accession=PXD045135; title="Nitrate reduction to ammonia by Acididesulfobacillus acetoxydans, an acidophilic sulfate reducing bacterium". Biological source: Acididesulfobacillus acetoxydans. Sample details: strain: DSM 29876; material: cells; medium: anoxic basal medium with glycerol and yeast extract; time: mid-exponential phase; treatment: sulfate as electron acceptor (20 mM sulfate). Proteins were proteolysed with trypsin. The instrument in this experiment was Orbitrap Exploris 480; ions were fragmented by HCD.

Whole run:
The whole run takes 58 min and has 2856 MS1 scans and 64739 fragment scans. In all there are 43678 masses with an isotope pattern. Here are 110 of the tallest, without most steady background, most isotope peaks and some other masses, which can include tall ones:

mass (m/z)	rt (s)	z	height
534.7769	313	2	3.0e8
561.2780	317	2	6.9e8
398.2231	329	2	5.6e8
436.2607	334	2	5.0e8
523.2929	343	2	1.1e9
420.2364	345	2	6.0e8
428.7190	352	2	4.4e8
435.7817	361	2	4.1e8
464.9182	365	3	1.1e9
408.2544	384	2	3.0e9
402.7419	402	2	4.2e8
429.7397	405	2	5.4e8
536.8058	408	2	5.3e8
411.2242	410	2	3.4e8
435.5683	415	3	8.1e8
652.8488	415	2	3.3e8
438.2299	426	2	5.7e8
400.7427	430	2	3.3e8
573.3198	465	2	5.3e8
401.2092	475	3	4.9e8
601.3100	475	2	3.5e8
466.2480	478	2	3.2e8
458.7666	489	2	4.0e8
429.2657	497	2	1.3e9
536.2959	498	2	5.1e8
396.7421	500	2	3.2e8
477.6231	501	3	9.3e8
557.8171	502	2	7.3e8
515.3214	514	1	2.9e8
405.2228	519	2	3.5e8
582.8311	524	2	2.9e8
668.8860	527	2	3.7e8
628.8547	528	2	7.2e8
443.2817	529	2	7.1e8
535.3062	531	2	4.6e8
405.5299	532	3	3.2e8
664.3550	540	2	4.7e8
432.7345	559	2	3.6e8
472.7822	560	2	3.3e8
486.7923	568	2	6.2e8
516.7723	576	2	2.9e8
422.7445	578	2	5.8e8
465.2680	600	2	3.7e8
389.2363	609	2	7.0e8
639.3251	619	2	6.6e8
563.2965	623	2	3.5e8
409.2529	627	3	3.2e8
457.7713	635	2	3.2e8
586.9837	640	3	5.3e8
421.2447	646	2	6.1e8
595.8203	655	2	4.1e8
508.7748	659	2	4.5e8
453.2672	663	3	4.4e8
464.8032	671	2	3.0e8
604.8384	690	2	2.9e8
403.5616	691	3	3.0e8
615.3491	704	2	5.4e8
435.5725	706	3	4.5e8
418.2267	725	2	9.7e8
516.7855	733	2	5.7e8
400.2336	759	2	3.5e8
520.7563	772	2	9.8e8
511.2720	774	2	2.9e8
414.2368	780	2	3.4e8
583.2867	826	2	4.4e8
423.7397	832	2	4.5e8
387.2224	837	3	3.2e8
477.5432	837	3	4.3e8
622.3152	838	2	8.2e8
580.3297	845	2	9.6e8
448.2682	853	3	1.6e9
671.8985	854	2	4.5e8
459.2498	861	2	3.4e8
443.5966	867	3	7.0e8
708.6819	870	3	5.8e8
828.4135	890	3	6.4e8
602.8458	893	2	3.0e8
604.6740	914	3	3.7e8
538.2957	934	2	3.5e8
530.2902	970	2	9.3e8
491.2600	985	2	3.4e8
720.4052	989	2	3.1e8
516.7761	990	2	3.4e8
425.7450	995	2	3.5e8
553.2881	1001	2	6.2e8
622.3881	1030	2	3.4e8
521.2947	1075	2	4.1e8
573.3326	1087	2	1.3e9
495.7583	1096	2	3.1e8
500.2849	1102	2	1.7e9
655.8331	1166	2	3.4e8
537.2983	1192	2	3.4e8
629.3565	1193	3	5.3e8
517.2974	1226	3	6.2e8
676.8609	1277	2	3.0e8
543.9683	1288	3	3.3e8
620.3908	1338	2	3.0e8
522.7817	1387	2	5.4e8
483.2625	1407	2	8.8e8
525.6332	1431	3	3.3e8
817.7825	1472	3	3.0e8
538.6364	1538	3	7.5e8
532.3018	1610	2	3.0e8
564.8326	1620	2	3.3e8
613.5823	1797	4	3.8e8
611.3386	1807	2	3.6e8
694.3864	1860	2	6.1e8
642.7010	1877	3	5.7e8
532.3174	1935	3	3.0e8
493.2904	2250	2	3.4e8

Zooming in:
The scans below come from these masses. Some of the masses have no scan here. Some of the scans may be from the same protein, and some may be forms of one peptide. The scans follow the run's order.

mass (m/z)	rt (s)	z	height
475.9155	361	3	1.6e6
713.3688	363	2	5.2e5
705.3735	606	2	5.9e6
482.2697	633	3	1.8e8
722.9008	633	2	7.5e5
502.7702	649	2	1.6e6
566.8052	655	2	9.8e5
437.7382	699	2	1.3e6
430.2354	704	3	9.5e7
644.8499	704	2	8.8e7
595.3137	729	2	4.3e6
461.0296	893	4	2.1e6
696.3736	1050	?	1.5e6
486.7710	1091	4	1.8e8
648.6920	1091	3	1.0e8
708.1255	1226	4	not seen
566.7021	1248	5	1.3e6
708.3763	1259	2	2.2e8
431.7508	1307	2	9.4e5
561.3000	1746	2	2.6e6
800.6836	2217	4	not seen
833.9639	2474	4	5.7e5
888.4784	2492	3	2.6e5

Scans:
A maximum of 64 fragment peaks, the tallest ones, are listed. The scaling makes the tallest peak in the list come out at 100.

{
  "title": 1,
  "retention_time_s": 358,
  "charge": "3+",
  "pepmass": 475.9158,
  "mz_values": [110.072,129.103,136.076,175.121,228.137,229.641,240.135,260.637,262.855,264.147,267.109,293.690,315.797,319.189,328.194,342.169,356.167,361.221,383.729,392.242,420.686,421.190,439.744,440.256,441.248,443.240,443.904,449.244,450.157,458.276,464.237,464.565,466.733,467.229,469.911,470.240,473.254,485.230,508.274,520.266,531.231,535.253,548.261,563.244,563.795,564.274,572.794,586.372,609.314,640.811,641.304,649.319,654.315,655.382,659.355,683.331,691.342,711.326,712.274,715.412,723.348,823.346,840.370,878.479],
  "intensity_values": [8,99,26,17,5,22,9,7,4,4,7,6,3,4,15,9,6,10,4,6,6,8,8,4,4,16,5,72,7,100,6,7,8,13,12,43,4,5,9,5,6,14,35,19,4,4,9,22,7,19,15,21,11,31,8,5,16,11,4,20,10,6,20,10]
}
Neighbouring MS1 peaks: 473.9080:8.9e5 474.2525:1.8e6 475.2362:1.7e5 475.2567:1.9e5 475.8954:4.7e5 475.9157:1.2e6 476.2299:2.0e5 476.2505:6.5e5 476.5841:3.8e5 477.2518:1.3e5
Matches:
- KH[+15.9949]EHYEKPSVR (0.90)
Ion assignments: 110.072 -> immonium H, 136.076 -> immonium Y, 175.121 -> y1+, 229.641 -> y4++, 264.147 -> b2-H2O+, 267.109 -> int. EH, 293.690 -> y5++, 356.167 -> b5++, 361.221 -> y3+, 420.686 -> b6++, 439.744 -> y7++, 441.248 -> y4-NH3+, 458.276 -> y4+, 469.911 -> precursor-H2O+++, 470.240 -> precursor-NH3+++, 508.274 -> y8++, 520.266 -> a4+, 531.231 -> b4-NH3+, 548.261 -> b4+, 563.795 -> y9-H2O++, 572.794 -> y9++, 586.372 -> y5+, 640.811 -> y10-NH3++, 649.319 -> y10++, 683.331 -> a5+, 711.326 -> b5+, 715.412 -> y6+, 823.346 -> b6-NH3+, 840.370 -> b6+, 878.479 -> y7+

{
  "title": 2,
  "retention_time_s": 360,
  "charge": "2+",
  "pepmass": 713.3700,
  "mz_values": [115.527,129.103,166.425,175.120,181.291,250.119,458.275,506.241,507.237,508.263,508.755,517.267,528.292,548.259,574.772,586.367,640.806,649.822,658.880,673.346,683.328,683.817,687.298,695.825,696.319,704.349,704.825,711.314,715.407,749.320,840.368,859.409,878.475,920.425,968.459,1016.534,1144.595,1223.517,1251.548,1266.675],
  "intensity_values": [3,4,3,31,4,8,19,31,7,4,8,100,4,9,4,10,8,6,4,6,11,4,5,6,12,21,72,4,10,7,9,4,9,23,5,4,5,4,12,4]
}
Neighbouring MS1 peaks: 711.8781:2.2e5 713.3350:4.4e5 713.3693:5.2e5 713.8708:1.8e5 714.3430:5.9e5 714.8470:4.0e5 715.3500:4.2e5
Same neutral mass as scan 1, in a different charge state and at about the same time. Recurring here: that scan's b5+, b6+, y1+, y4+, y5+, y6+, y7+ and y8++.
Matches:
- KH[+15.9949]EHYEKPSVR (0.70)
Ion assignments: 175.120 -> y1+, 458.275 -> y4+, 508.263 -> y8++, 548.259 -> b4+, 586.367 -> y5+, 640.806 -> y10-NH3++, 683.328 -> a5+, 704.349 -> precursor-H2O++, 711.314 -> b5+, 715.407 -> y6+, 840.368 -> b6+, 878.475 -> y7+, 968.459 -> b7+, 1144.595 -> y9+

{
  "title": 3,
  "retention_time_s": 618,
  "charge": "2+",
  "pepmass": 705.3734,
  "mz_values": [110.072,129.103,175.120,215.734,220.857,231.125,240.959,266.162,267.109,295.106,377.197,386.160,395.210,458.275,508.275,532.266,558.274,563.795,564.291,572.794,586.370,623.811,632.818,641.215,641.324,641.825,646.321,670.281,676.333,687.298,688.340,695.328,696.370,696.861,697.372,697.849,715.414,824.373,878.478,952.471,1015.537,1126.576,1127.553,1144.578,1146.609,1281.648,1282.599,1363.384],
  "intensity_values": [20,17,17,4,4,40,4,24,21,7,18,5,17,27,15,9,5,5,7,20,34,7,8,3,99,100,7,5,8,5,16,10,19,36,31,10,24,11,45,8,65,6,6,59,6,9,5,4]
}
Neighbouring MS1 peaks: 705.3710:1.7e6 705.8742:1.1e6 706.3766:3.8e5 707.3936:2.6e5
Against scan 1, the neutral mass is about 15.99 Da lighter. Shared peaks include that scan's y1+, y4+, y5+, y6+, y7+, y8++ and y9++. Shifted by that mass, divided by the ion's charge: that scan's b4+ to 532.266, b5+ to 695.328, b6+ to 824.373, y10++ to 641.324.
Matches:
- KHEHYEKPSVR (0.99)
Ion assignments: 110.072 -> immonium H, 175.120 -> y1+, 266.162 -> b2+, 267.109 -> int. HE, 377.197 -> b3-H2O+, 395.210 -> b3+, 458.275 -> y4+, 508.275 -> y8++, 532.266 -> b4+, 558.274 -> int. HYEK, 563.795 -> y9-H2O++, 572.794 -> y9++, 586.370 -> y5+, 641.324 -> y10++, 641.825 -> y10++ M+1, 695.328 -> b5+, 696.370 -> precursor-H2O++, 696.861 -> precursor-NH3++, 715.414 -> y6+, 824.373 -> b6+, 878.478 -> y7+, 952.471 -> b7+, 1015.537 -> y8+, 1126.576 -> y9-H2O+, 1127.553 -> y9-NH3+, 1144.578 -> y9+, 1281.648 -> y10+

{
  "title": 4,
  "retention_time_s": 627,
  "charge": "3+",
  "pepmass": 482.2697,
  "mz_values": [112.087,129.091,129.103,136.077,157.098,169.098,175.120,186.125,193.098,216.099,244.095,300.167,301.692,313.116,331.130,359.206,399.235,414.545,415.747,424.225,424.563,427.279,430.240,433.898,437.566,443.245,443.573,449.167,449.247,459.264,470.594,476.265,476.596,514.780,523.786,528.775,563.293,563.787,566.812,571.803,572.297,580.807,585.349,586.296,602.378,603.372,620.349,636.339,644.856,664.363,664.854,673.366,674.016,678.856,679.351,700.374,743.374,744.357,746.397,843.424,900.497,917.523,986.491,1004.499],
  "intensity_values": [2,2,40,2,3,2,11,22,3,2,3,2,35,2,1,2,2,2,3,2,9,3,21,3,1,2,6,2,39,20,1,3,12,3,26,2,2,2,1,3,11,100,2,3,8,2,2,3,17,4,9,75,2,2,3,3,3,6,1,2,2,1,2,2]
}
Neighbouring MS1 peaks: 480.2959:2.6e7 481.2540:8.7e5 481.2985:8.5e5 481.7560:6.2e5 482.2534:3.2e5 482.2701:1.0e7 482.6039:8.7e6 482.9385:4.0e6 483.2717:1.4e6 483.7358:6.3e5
Matches:
- VGKNESLDSALRR (0.99)
Ion assignments: 112.087 -> immonium R-NH3, 129.103 -> a2+, 157.098 -> b2+, 175.120 -> y1+, 186.125 -> int. GK, 216.099 -> int. NE-CO, 244.095 -> int. NE, 300.167 -> int. GKN, 301.692 -> y5++, 359.206 -> y6++, 399.235 -> b4+, 415.747 -> y7++, 427.279 -> y3-NH3+, 430.240 -> y11+++, 449.247 -> y12+++, 459.264 -> y8++, 476.265 -> precursor-H2O+++, 476.596 -> precursor-NH3+++, 514.780 -> y9-H2O++, 523.786 -> y9++, 571.803 -> y10-H2O++, 572.297 -> y10-NH3++, 580.807 -> y10++, 585.349 -> y5-NH3+, 602.378 -> y5+, 636.339 -> y11-NH3++, 644.856 -> y11++, 664.363 -> y12-H2O++, 664.854 -> y12-NH3++, 673.366 -> y12++, 700.374 -> y6-NH3+, 843.424 -> b8+, 900.497 -> y8-NH3+, 917.523 -> y8+

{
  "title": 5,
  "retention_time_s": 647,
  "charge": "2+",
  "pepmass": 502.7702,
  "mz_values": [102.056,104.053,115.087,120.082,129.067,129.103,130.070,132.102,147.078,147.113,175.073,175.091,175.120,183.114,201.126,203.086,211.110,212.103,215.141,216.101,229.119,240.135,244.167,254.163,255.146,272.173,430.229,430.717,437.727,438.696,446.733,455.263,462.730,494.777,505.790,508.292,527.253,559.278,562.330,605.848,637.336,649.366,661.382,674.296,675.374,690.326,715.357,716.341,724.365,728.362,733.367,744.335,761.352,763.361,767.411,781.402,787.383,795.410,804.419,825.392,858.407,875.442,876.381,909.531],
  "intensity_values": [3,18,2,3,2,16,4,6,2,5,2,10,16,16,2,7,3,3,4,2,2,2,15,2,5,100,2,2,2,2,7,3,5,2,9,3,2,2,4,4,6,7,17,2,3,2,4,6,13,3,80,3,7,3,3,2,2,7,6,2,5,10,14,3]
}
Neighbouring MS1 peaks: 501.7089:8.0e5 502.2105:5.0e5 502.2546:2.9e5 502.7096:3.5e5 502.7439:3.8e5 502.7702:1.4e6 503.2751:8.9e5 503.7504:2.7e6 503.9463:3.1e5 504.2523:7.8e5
Matches:
- QSVFRDPR (0.80)
Ion assignments: 120.082 -> immonium F, 175.120 -> y1+, 216.101 -> b2+, 254.163 -> y2-H2O+, 255.146 -> y2-NH3+, 272.173 -> y2+, 430.229 -> y7-NH3++, 715.357 -> b6-H2O+, 716.341 -> b6-NH3+, 733.367 -> b6+

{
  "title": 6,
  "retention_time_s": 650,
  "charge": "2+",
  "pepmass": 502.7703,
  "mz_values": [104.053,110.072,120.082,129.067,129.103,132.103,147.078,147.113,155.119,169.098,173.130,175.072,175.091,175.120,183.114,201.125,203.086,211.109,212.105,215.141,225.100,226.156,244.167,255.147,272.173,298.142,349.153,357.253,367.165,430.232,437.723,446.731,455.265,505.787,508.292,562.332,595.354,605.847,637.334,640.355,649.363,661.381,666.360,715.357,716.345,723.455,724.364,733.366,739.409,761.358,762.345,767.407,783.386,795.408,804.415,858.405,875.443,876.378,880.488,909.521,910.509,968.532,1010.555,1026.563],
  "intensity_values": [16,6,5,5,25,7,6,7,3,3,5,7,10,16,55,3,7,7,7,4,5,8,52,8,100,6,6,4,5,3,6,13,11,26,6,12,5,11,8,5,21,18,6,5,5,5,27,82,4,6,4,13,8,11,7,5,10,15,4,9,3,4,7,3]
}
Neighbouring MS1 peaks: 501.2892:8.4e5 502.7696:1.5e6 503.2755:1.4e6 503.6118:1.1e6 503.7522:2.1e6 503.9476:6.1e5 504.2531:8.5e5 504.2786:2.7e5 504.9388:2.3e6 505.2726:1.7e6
Matches:
- QSVFRDPR (0.70)
Ion assignments: 120.082 -> immonium F, 175.120 -> y1+, 255.147 -> y2-NH3+, 272.173 -> y2+, 298.142 -> b3-NH3+, 430.232 -> y7-NH3++, 715.357 -> b6-H2O+, 716.345 -> b6-NH3+, 733.366 -> b6+

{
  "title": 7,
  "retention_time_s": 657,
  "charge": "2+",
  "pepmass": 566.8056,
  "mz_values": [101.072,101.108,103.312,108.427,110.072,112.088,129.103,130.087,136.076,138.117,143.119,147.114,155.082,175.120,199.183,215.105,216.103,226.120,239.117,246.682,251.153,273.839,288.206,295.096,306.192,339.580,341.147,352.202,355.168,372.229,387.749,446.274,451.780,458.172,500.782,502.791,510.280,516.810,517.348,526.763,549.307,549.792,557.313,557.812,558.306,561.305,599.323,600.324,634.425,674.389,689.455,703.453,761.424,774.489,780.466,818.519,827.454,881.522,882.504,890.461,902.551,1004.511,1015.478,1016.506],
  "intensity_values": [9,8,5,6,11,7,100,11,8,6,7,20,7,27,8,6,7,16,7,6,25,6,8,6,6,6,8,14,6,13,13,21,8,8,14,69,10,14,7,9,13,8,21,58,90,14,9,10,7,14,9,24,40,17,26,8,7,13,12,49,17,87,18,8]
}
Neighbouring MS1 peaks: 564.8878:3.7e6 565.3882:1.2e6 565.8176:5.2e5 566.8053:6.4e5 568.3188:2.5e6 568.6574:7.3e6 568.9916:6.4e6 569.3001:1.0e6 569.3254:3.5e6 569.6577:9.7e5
Matches:
- KNESLDSALR (0.99)
Ion assignments: 101.108 -> a1+, 112.088 -> immonium R-NH3, 175.120 -> y1+, 226.120 -> b2-NH3+, 288.206 -> y2+, 355.168 -> b3-NH3+, 446.274 -> y4+, 561.305 -> y5+, 674.389 -> y6+, 761.424 -> y7+, 890.461 -> y8+, 1004.511 -> y9+

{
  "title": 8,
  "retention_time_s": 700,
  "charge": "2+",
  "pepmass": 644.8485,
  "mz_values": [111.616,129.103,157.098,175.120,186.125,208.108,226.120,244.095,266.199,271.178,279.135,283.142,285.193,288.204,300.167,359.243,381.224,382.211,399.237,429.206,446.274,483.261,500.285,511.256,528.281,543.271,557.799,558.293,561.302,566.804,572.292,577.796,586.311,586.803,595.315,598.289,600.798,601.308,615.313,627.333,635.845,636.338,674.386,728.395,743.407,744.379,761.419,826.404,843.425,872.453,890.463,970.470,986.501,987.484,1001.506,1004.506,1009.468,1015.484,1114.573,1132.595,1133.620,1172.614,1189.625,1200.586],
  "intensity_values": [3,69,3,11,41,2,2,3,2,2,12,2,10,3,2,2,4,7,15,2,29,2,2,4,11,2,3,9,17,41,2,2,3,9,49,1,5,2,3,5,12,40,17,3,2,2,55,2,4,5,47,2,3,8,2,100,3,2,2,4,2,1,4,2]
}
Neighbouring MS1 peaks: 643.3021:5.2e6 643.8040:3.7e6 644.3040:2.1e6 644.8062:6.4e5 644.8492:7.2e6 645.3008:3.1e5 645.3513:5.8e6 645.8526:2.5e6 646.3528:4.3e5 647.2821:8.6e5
Compared with scan 7, the neutral mass is about 156.09 Da heavier. Recurring here: that scan's y1+, y2+, y4+, y5+, y6+, y7+, y8+ and y9+.
Matches:
- VGKNESLDSALR (0.99)
Ion assignments: 129.103 -> a2+, 157.098 -> b2+, 175.120 -> y1+, 186.125 -> int. GK, 244.095 -> int. NE, 271.178 -> y2-NH3+, 285.193 -> b3+, 288.204 -> y2+, 300.167 -> int. GKN, 359.243 -> y3+, 381.224 -> b4-H2O+, 382.211 -> b4-NH3+, 399.237 -> b4+, 446.274 -> y4+, 500.285 -> a5+, 511.256 -> b5-NH3+, 528.281 -> b5+, 558.293 -> y10-NH3++, 561.302 -> y5+, 566.804 -> y10++, 586.311 -> y11-H2O++, 586.803 -> y11-NH3++, 595.315 -> y11++, 598.289 -> b6-NH3+, 615.313 -> b6+, 635.845 -> precursor-H2O++, 636.338 -> precursor-NH3++, 674.386 -> y6+, 728.395 -> b7+, 743.407 -> y7-H2O+, 761.419 -> y7+, 826.404 -> b8-NH3+, 843.425 -> b8+, 872.453 -> y8-H2O+, 890.463 -> y8+, 986.501 -> y9-H2O+, 987.484 -> y9-NH3+, 1004.506 -> y9+, 1114.573 -> b11+, 1132.595 -> y10+, 1189.625 -> y11+

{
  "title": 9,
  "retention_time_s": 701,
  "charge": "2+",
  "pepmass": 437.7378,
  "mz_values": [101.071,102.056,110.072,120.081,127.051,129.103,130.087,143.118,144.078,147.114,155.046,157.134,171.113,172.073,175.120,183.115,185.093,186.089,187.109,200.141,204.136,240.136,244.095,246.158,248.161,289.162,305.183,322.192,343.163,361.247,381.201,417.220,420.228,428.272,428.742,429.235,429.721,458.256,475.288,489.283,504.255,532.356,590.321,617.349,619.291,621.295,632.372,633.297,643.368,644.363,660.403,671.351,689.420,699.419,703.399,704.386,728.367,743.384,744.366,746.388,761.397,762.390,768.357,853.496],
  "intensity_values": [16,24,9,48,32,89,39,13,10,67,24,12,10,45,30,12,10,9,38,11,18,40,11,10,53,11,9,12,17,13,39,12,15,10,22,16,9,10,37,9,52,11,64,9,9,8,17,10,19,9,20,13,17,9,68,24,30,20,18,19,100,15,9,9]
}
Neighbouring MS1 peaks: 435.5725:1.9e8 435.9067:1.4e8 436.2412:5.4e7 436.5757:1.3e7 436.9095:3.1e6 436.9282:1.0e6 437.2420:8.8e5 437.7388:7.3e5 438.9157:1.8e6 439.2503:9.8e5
Matches:
- GNLDNLTK (0.99)
Ion assignments: 129.103 -> y1-H2O+, 130.087 -> y1-NH3+, 144.078 -> a2+, 147.114 -> y1+, 155.046 -> b2-NH3+, 172.073 -> b2+, 248.161 -> y2+, 343.163 -> int. NLD, 361.247 -> y3+, 458.256 -> y4-NH3+, 475.288 -> y4+, 590.321 -> y5+, 703.399 -> y6+, 728.367 -> b7+

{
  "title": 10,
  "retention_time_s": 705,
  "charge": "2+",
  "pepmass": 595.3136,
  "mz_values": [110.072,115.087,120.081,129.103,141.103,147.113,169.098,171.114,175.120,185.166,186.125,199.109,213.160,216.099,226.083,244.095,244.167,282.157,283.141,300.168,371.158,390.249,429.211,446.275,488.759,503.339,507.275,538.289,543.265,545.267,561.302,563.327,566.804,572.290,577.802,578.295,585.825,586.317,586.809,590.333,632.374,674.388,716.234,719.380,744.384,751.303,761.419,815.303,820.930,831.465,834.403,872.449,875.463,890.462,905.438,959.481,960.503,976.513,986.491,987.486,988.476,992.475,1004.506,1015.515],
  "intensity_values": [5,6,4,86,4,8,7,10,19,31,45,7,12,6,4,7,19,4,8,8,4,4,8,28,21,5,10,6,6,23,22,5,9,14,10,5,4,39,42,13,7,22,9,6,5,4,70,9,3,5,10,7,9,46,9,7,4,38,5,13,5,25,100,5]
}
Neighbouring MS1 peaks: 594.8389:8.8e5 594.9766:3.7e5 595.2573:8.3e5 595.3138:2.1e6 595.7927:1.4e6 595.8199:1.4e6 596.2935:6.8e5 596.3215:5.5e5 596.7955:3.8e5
Against scan 7, this peptide measures about 57.02 Da heavier. The peaks in common include that scan's y1+, y4+, y5+, y6+, y7+, y8+ and y9+.
Matches:
- GKNESLDSALR (0.99)
Ion assignments: 169.098 -> b2-NH3+, 175.120 -> y1+, 186.125 -> b2+, 216.099 -> int. NE-CO, 226.083 -> int. NE-H2O, 244.095 -> int. NE, 282.157 -> b3-H2O+, 283.141 -> b3-NH3+, 300.168 -> b3+, 429.211 -> b4+, 446.275 -> y4+, 561.302 -> y5+, 566.804 -> y10++, 674.388 -> y6+, 761.419 -> y7+, 872.449 -> y8-H2O+, 890.462 -> y8+, 986.491 -> y9-H2O+, 987.486 -> y9-NH3+, 1004.506 -> y9+, 1015.515 -> b10+

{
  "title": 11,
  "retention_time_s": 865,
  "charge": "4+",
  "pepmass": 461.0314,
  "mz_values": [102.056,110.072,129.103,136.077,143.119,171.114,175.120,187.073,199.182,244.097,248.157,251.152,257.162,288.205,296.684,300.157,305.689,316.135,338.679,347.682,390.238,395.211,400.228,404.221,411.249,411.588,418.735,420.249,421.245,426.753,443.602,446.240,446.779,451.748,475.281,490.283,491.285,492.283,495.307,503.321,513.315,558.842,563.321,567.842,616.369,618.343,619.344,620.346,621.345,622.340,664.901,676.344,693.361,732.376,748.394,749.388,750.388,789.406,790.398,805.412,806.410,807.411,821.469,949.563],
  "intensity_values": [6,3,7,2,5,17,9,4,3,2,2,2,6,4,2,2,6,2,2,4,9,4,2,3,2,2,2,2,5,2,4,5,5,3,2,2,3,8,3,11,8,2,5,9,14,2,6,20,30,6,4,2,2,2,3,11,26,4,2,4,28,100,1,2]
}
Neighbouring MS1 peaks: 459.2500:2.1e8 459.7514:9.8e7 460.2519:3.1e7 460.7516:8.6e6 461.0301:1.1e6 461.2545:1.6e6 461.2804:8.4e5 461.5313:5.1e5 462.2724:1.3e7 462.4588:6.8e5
Matches:
- LRKDPPELLPHTIRR (0.99)
Ion assignments: 102.056 -> immonium E, 110.072 -> immonium H, 175.120 -> y1+, 248.157 -> b4-H2O++, 257.162 -> b4++, 296.684 -> b5-H2O++, 305.689 -> b5++, 390.238 -> y6++, 411.249 -> y10+++, 418.735 -> b7++, 443.602 -> y11+++, 446.779 -> y7++, 475.281 -> b8++, 495.307 -> b4-H2O+, 503.321 -> y8++, 513.315 -> b4+, 558.842 -> y9-H2O++, 567.842 -> y9++, 616.369 -> y10++, 664.901 -> y11++

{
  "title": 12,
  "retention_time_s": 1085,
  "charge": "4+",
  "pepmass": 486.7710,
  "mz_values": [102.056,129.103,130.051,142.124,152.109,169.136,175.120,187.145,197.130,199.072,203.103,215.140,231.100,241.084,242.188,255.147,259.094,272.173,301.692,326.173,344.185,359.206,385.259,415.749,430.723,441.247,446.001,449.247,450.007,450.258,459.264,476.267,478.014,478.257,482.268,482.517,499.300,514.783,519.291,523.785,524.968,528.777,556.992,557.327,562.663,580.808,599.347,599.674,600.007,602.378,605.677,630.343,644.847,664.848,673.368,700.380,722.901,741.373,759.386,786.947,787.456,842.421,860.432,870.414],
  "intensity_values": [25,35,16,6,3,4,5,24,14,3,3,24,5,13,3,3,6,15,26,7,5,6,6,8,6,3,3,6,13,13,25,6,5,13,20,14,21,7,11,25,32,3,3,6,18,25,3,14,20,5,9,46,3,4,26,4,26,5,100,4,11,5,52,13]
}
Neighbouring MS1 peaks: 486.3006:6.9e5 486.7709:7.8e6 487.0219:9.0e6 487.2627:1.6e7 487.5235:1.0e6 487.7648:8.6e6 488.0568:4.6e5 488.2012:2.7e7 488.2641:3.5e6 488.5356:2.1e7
Relative to scan 4, this peptide measures about 499.27 Da heavier. Shared peaks include that scan's y5++, y6++, y7++, y8++, y9++, y10++, y12++ and y12+++.
Matches:
- [+42.0106]-SEIKVGKNESLDSALRR (0.98)
Ion assignments: 102.056 -> a1+, 130.051 -> b1+, 175.120 -> y1+, 231.100 -> a2+, 241.084 -> b2-H2O+, 242.188 -> int. IK, 259.094 -> b2+, 301.692 -> y5++, 344.185 -> a3+, 359.206 -> y6++, 415.749 -> y7++, 441.247 -> b8-NH3++, 449.247 -> y12+++, 450.258 -> y8-H2O++, 459.264 -> y8++, 482.268 -> y13+++, 482.517 -> precursor-NH3++++, 514.783 -> y9-H2O++, 523.785 -> y9++, 524.968 -> y14+++, 562.663 -> y15+++, 580.808 -> y10++, 599.347 -> b5+, 602.378 -> y5+, 605.677 -> y16+++, 664.848 -> y12-NH3++, 673.368 -> y12++, 700.380 -> y6-NH3+, 722.901 -> y13++, 786.947 -> y14++
Another precursor seems to contribute: LTEMNLPR [z=2] - 215.140 -> b2+, 272.173 -> y2+, 385.259 -> y3+, 499.300 -> y4+, 630.343 -> y5+, 759.386 -> y6+, 860.432 -> y7+

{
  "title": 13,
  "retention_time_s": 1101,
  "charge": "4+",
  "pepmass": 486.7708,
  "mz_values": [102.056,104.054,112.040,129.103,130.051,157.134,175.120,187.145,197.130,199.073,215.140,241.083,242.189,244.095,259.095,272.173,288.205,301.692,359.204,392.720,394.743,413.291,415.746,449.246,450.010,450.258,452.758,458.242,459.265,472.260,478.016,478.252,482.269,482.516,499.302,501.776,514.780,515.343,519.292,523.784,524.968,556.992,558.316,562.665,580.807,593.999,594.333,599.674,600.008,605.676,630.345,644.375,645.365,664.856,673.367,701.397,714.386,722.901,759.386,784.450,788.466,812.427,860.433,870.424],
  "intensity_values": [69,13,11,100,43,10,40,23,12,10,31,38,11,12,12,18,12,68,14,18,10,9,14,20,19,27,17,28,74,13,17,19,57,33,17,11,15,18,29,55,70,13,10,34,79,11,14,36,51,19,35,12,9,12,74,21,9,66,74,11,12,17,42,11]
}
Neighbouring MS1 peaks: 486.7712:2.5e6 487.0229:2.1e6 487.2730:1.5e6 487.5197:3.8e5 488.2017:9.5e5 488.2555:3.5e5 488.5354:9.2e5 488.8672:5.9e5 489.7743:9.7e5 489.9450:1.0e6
The same precursor as scan 12 and at about the same time. Shared peaks include that scan's y10++, y12++, y12+++, y13++, y13+++, y14+++, y15+++ and y16+++.
Matches:
- [+42.0106]-SEIKVGKNESLDSALRR (0.98)
Ion assignments: 102.056 -> a1+, 130.051 -> b1+, 175.120 -> y1+, 241.083 -> b2-H2O+, 242.189 -> int. IK, 244.095 -> int. NE, 259.095 -> b2+, 301.692 -> y5++, 359.204 -> y6++, 413.291 -> int. KVGK, 415.746 -> y7++, 449.246 -> y12+++, 450.258 -> y8-H2O++, 459.265 -> y8++, 482.269 -> y13+++, 482.516 -> precursor-NH3++++, 514.780 -> y9-H2O++, 515.343 -> y4+, 523.784 -> y9++, 524.968 -> y14+++, 562.665 -> y15+++, 580.807 -> y10++, 605.676 -> y16+++, 664.856 -> y12-NH3++, 673.367 -> y12++, 714.386 -> y13-NH3++, 722.901 -> y13++
Another precursor seems to contribute: LTEMNLPR [z=2] - 215.140 -> b2+, 272.173 -> y2+, 499.302 -> y4+, 630.345 -> y5+, 759.386 -> y6+, 860.433 -> y7+

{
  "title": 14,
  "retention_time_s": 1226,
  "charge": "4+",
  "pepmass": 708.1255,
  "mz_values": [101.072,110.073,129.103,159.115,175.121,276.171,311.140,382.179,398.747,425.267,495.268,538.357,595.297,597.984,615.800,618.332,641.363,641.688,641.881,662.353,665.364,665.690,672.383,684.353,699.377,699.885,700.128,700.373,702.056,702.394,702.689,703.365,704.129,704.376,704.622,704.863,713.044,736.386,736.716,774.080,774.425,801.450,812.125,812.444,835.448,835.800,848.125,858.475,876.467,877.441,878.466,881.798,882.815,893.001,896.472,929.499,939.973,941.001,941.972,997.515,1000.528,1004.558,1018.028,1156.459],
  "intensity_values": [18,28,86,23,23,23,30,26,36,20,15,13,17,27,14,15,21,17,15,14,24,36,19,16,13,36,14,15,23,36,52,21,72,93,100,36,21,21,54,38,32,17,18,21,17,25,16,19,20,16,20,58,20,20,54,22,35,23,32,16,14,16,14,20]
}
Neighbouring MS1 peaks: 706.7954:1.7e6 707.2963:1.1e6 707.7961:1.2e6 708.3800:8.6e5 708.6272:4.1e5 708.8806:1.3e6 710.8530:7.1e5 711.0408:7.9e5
Matches:
- SVTADRVFTHDGYVLEKDGRPIPTR (0.90)
Ion assignments: 110.073 -> immonium H, 159.115 -> a2+, 175.121 -> y1+, 276.171 -> y2+, 398.747 -> y7++, 618.332 -> y16+++, 641.363 -> y11++, 848.125 -> y22+++, 858.475 -> y15++, 876.467 -> b8+, 881.798 -> y23+++

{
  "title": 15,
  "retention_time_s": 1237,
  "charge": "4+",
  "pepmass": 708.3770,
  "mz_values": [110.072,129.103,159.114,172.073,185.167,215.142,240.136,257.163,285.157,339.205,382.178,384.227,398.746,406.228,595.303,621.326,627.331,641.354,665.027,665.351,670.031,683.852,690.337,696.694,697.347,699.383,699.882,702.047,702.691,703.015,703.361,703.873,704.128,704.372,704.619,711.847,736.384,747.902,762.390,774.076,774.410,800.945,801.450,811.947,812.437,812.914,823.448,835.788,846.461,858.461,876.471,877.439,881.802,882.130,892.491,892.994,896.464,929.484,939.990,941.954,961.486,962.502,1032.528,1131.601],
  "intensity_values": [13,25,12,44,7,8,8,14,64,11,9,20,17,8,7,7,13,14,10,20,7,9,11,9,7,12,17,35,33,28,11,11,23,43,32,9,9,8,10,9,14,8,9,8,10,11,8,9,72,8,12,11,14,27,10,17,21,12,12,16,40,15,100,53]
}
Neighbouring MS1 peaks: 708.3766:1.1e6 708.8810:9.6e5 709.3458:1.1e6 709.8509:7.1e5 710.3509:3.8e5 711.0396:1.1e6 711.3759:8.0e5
Matches:
- SVTADRVFTHDGYVLEKDGRPIPTR as its M+1 isotope (0.60)
Ion assignments: 110.072 -> immonium H, 159.114 -> a2+, 398.746 -> y7++, 703.873 -> precursor-NH3++++, 704.128 -> precursor-NH3++++ M+1, 800.945 -> y14++, 801.450 -> y14++ M+1, 858.461 -> y15++, 876.471 -> b8+, 881.802 -> y23+++, 882.130 -> y23+++ M+1

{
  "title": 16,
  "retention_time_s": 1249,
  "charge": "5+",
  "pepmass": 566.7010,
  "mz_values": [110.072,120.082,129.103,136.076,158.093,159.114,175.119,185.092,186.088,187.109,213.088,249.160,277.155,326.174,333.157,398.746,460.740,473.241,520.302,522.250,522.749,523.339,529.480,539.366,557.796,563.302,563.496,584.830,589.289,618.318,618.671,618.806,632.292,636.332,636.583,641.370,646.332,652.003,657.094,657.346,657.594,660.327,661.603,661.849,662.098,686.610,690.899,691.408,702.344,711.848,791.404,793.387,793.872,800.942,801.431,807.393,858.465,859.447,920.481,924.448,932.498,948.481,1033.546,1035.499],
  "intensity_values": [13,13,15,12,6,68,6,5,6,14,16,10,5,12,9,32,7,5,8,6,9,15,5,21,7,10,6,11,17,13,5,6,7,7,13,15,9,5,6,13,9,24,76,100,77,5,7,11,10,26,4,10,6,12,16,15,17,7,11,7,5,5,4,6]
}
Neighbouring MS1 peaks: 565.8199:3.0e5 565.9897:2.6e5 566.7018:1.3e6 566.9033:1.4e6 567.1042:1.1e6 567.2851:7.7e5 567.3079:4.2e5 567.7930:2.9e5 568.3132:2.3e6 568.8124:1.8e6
Same neutral mass as scan 14, at another charge and at about the same time. Recurring here: scan 14's y1+, y7++, y11++, y15++ and y16+++.
Matches:
- SVTADRVFTHDGYVLEKDGRPIPTR (0.90)
Ion assignments: 110.072 -> immonium H, 120.082 -> immonium F, 136.076 -> immonium Y, 158.093 -> y1-NH3+, 159.114 -> a2+, 175.119 -> y1+, 187.109 -> b2+, 398.746 -> y7++, 520.302 -> y9++, 529.480 -> y23^5, 557.796 -> b10++, 563.302 -> precursor-NH3^5, 584.830 -> y10++, 618.318 -> y16+++, 641.370 -> y11++, 652.003 -> y17+++, 690.899 -> y12++, 800.942 -> y14++, 858.465 -> y15++, 859.447 -> b8-NH3+

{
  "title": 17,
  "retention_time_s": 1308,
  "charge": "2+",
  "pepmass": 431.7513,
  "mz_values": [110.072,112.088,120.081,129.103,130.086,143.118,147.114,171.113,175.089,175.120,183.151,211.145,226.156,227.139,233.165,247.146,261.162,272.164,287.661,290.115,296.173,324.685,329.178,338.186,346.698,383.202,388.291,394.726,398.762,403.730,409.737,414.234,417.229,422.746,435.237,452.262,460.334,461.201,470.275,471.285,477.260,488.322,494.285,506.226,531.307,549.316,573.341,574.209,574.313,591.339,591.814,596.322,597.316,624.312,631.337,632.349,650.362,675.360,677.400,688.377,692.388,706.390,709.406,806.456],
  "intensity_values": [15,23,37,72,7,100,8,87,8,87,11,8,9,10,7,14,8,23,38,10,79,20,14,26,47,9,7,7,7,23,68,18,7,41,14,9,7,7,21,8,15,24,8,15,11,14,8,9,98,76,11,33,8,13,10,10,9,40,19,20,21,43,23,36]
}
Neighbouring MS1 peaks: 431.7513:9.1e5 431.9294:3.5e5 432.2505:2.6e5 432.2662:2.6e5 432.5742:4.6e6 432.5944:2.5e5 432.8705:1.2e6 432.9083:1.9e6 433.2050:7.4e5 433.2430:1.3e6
Matches:
- GLTPYRR (0.80)
Ion assignments: 112.088 -> immonium R-NH3, 143.118 -> a2+, 171.113 -> b2+, 175.120 -> y1+, 272.164 -> b3+, 287.661 -> y4-NH3++, 296.173 -> y4++, 338.186 -> y5-NH3++, 346.698 -> y5++, 394.726 -> y6-NH3++, 417.229 -> int. PYR, 422.746 -> precursor-H2O++, 477.260 -> y3-NH3+, 494.285 -> y3+, 574.313 -> y4-NH3+, 591.339 -> y4+, 675.360 -> y5-NH3+, 688.377 -> b6+, 692.388 -> y5+

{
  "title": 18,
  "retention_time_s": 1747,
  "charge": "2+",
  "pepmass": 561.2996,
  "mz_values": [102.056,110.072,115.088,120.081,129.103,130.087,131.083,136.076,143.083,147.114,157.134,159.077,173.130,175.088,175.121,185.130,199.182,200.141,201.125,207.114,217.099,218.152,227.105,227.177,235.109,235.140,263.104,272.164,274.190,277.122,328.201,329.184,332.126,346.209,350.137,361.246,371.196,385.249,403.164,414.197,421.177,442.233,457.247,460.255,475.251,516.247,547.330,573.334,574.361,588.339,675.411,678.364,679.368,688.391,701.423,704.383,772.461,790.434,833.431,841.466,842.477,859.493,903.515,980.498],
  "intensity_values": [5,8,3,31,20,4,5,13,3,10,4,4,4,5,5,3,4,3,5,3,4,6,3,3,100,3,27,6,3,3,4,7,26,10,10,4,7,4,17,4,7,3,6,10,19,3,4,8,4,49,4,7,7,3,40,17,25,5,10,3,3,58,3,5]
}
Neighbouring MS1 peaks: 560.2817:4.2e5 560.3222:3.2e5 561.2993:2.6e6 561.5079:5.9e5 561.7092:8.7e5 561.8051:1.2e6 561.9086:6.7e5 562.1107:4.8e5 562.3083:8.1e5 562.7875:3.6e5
Matches:
- DFSAIIEQAK (0.99)
Ion assignments: 102.056 -> immonium E, 120.081 -> immonium F, 129.103 -> y1-H2O+, 130.087 -> y1-NH3+, 131.083 -> int. SA-CO, 147.114 -> y1+, 157.134 -> int. AI-CO, 159.077 -> int. SA, 185.130 -> int. AI, 199.182 -> int. II-CO, 200.141 -> y2-H2O+, 201.125 -> y2-NH3+, 218.152 -> y2+, 227.177 -> int. II, 235.109 -> a2+, 263.104 -> b2+, 272.164 -> int. SAI, 328.201 -> y3-H2O+, 329.184 -> y3-NH3+, 332.126 -> b3-H2O+, 346.209 -> y3+, 350.137 -> b3+, 371.196 -> int. IEQ, 385.249 -> int. SAII, 403.164 -> b4-H2O+, 421.177 -> b4+, 442.233 -> int. IEQA, 457.247 -> y4-H2O+, 475.251 -> y4+, 516.247 -> b5-H2O+, 588.339 -> y5+, 701.423 -> y6+, 772.461 -> y7+, 859.493 -> y8+

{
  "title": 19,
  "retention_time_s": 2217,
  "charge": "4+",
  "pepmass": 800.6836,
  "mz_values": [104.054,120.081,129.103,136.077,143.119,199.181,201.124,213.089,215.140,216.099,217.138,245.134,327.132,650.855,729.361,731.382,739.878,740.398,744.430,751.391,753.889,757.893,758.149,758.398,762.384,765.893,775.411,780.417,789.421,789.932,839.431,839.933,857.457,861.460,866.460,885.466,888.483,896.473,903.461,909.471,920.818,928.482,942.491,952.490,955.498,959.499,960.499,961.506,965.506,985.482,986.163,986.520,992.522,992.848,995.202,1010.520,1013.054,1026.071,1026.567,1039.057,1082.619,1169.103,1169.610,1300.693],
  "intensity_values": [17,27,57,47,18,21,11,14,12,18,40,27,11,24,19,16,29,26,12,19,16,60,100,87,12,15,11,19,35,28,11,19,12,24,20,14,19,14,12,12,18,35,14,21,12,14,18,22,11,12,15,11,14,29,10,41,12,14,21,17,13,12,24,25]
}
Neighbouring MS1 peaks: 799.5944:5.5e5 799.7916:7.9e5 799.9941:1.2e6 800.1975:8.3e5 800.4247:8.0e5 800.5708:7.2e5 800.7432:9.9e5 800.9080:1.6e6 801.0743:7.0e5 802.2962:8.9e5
Matches: unknown

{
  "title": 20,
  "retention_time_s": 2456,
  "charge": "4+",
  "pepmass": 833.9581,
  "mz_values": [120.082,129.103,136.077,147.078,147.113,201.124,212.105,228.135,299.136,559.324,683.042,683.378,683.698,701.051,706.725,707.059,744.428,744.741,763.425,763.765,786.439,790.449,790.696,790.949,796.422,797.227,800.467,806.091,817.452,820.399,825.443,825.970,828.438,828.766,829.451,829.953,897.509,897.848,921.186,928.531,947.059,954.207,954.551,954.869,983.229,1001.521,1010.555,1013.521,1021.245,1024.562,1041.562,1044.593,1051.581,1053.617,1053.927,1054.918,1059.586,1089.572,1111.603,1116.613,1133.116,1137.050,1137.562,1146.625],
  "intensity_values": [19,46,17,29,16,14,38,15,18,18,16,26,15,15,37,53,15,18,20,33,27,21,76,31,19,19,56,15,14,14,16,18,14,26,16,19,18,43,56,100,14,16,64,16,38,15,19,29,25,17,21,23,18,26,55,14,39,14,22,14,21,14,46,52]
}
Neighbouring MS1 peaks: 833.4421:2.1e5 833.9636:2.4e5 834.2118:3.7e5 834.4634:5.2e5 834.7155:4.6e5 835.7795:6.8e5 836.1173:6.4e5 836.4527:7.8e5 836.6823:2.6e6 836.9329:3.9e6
Matches:
- SSPNSVAGALAGVLRERGGAELQAIGAGALNQAVK (0.90)
Ion assignments: 129.103 -> y1-H2O+, 147.078 -> a2+, 147.113 -> y1+, 228.135 -> int. VAG, 299.136 -> int. SPN, 559.324 -> y5+, 790.449 -> y33++++, 790.696 -> y33++++ M+1, 790.949 -> y33++++ M+2, 800.467 -> y8+, 825.443 -> y18-H2O++, 829.451 -> precursor-H2O++++, 897.509 -> y28+++, 897.848 -> y28+++ M+1, 921.186 -> y29+++, 928.531 -> y10+, 954.207 -> y30+++, 983.229 -> y31+++, 1021.245 -> y32+++, 1024.562 -> y11-NH3+, 1111.603 -> y22++, 1146.625 -> b24++

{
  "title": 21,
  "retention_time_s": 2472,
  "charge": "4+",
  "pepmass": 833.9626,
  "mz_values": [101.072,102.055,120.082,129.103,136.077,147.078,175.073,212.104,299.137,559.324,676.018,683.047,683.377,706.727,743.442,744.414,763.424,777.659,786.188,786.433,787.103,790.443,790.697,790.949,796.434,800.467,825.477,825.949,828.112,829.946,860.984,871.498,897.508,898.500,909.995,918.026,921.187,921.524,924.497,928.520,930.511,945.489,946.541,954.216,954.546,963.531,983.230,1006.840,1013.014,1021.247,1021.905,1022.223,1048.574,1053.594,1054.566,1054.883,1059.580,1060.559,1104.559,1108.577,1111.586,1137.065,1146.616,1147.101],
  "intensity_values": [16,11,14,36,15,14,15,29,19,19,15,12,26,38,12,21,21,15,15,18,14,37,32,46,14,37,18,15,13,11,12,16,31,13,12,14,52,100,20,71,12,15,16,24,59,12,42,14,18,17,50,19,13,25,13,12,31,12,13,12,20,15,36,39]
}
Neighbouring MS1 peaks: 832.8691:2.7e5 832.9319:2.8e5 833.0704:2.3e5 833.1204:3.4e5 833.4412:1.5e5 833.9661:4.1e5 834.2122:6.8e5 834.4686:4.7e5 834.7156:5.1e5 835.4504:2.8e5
Same precursor as scan 20 and at about the same time. The peaks in common include that scan's y8+, y10+, y28+++, y29+++, y30+++, y31+++, y32+++ and y33++++.
Matches:
- SSPNSVAGALAGVLRERGGAELQAIGAGALNQAVK (0.90)
Ion assignments: 101.072 -> immonium Q, 102.055 -> immonium E, 129.103 -> y1-H2O+, 147.078 -> a2+, 175.073 -> b2+, 299.137 -> int. SPN, 559.324 -> y5+, 743.442 -> y7+, 790.443 -> y33++++, 790.697 -> y33++++ M+1, 790.949 -> y33++++ M+2, 800.467 -> y8+, 825.949 -> y18-NH3++, 871.498 -> y9+, 897.508 -> y28+++, 921.187 -> y29+++, 921.524 -> y29+++ M+1, 928.520 -> y10+, 954.216 -> y30+++, 954.546 -> y30+++ M+1, 963.531 -> b31+++, 983.230 -> y31+++, 1021.247 -> y32+++, 1053.594 -> y33+++, 1111.586 -> b13+, 1146.616 -> b24++

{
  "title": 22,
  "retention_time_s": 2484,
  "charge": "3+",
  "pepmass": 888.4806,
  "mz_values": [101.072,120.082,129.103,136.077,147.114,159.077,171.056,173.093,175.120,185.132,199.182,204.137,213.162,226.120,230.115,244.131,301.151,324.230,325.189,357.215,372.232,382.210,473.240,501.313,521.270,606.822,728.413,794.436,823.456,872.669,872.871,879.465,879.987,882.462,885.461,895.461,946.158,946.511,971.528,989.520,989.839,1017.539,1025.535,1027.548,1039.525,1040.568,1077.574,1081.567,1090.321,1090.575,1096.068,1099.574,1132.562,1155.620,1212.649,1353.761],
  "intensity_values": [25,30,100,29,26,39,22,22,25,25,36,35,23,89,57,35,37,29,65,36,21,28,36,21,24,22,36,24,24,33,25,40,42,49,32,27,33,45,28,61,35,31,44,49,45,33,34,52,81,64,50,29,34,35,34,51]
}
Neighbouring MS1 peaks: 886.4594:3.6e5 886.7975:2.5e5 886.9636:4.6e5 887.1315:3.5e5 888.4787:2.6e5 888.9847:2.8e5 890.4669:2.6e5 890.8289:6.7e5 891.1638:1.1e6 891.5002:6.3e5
Matches: not identified

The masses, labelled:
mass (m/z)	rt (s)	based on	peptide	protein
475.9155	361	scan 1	KH[+15.9949]EHYEKPSVR	rpsU
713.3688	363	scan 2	KH[+15.9949]EHYEKPSVR (uncertain)	rpsU, if the peptide is right
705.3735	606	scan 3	KHEHYEKPSVR	rpsU
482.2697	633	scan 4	VGKNESLDSALRR	rpsU
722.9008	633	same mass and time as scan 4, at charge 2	VGKNESLDSALRR	rpsU
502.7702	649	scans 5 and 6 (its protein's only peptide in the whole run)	QSVFRDPR (uncertain)	Galactose-1-phosphate uridylyltransferase-like protein (A0A8S0X3Z2), if the peptide is right (rests on one peptide)
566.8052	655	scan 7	KNESLDSALR	rpsU
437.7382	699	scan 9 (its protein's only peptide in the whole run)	GNLDNLTK	Flagellar hook-associated protein 1 (A0A8S0W5I5) (rests on one peptide)
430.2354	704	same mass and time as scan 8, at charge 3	VGKNESLDSALR	rpsU
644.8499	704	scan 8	VGKNESLDSALR	rpsU
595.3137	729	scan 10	GKNESLDSALR	rpsU
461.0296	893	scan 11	LRKDPPELLPHTIRR	CRISPR-associated protein Cas5, N-terminal (A0A8S0Y4B0)
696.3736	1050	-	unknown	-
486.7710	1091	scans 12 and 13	[+42.0106]-SEIKVGKNESLDSALRR	rpsU
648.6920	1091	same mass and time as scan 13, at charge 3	[+42.0106]-SEIKVGKNESLDSALRR	rpsU
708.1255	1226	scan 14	SVTADRVFTHDGYVLEKDGRPIPTR	CRISPR-associated protein Cas5, N-terminal (A0A8S0Y4B0)
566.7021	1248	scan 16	SVTADRVFTHDGYVLEKDGRPIPTR	CRISPR-associated protein Cas5, N-terminal (A0A8S0Y4B0)
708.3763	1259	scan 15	SVTADRVFTHDGYVLEKDGRPIPTR as its M+1 isotope (uncertain)	CRISPR-associated protein Cas5, N-terminal (A0A8S0Y4B0), if the peptide is right
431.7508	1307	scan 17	GLTPYRR (uncertain)	Heat shock hsp20 proteins family profile (A0A8S0WZT9), if the peptide is right
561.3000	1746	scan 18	DFSAIIEQAK	hcp
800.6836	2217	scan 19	unknown	-
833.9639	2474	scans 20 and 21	SSPNSVAGALAGVLRERGGAELQAIGAGALNQAVK	Sporulation stage V, protein S (A0A8S0W9C6)
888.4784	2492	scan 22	unknown	-

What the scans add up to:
- Scans 1, 3, 4, 7, 8, 10, 12 and 13: 6 peptides of Small ribosomal subunit protein bS21 (rpsU, A0A8S0W5U5). These scans cover residues 2-18 and 34-44 of its 58 residues. Scan 2 may belong here too.
- Scans 11, 14 and 16: 2 peptides of CRISPR-associated protein Cas5, N-terminal (DEACI_0125, A0A8S0Y4B0). These scans cover residues 76-90 and 203-227 of its 242 residues. Scan 15 may belong here too.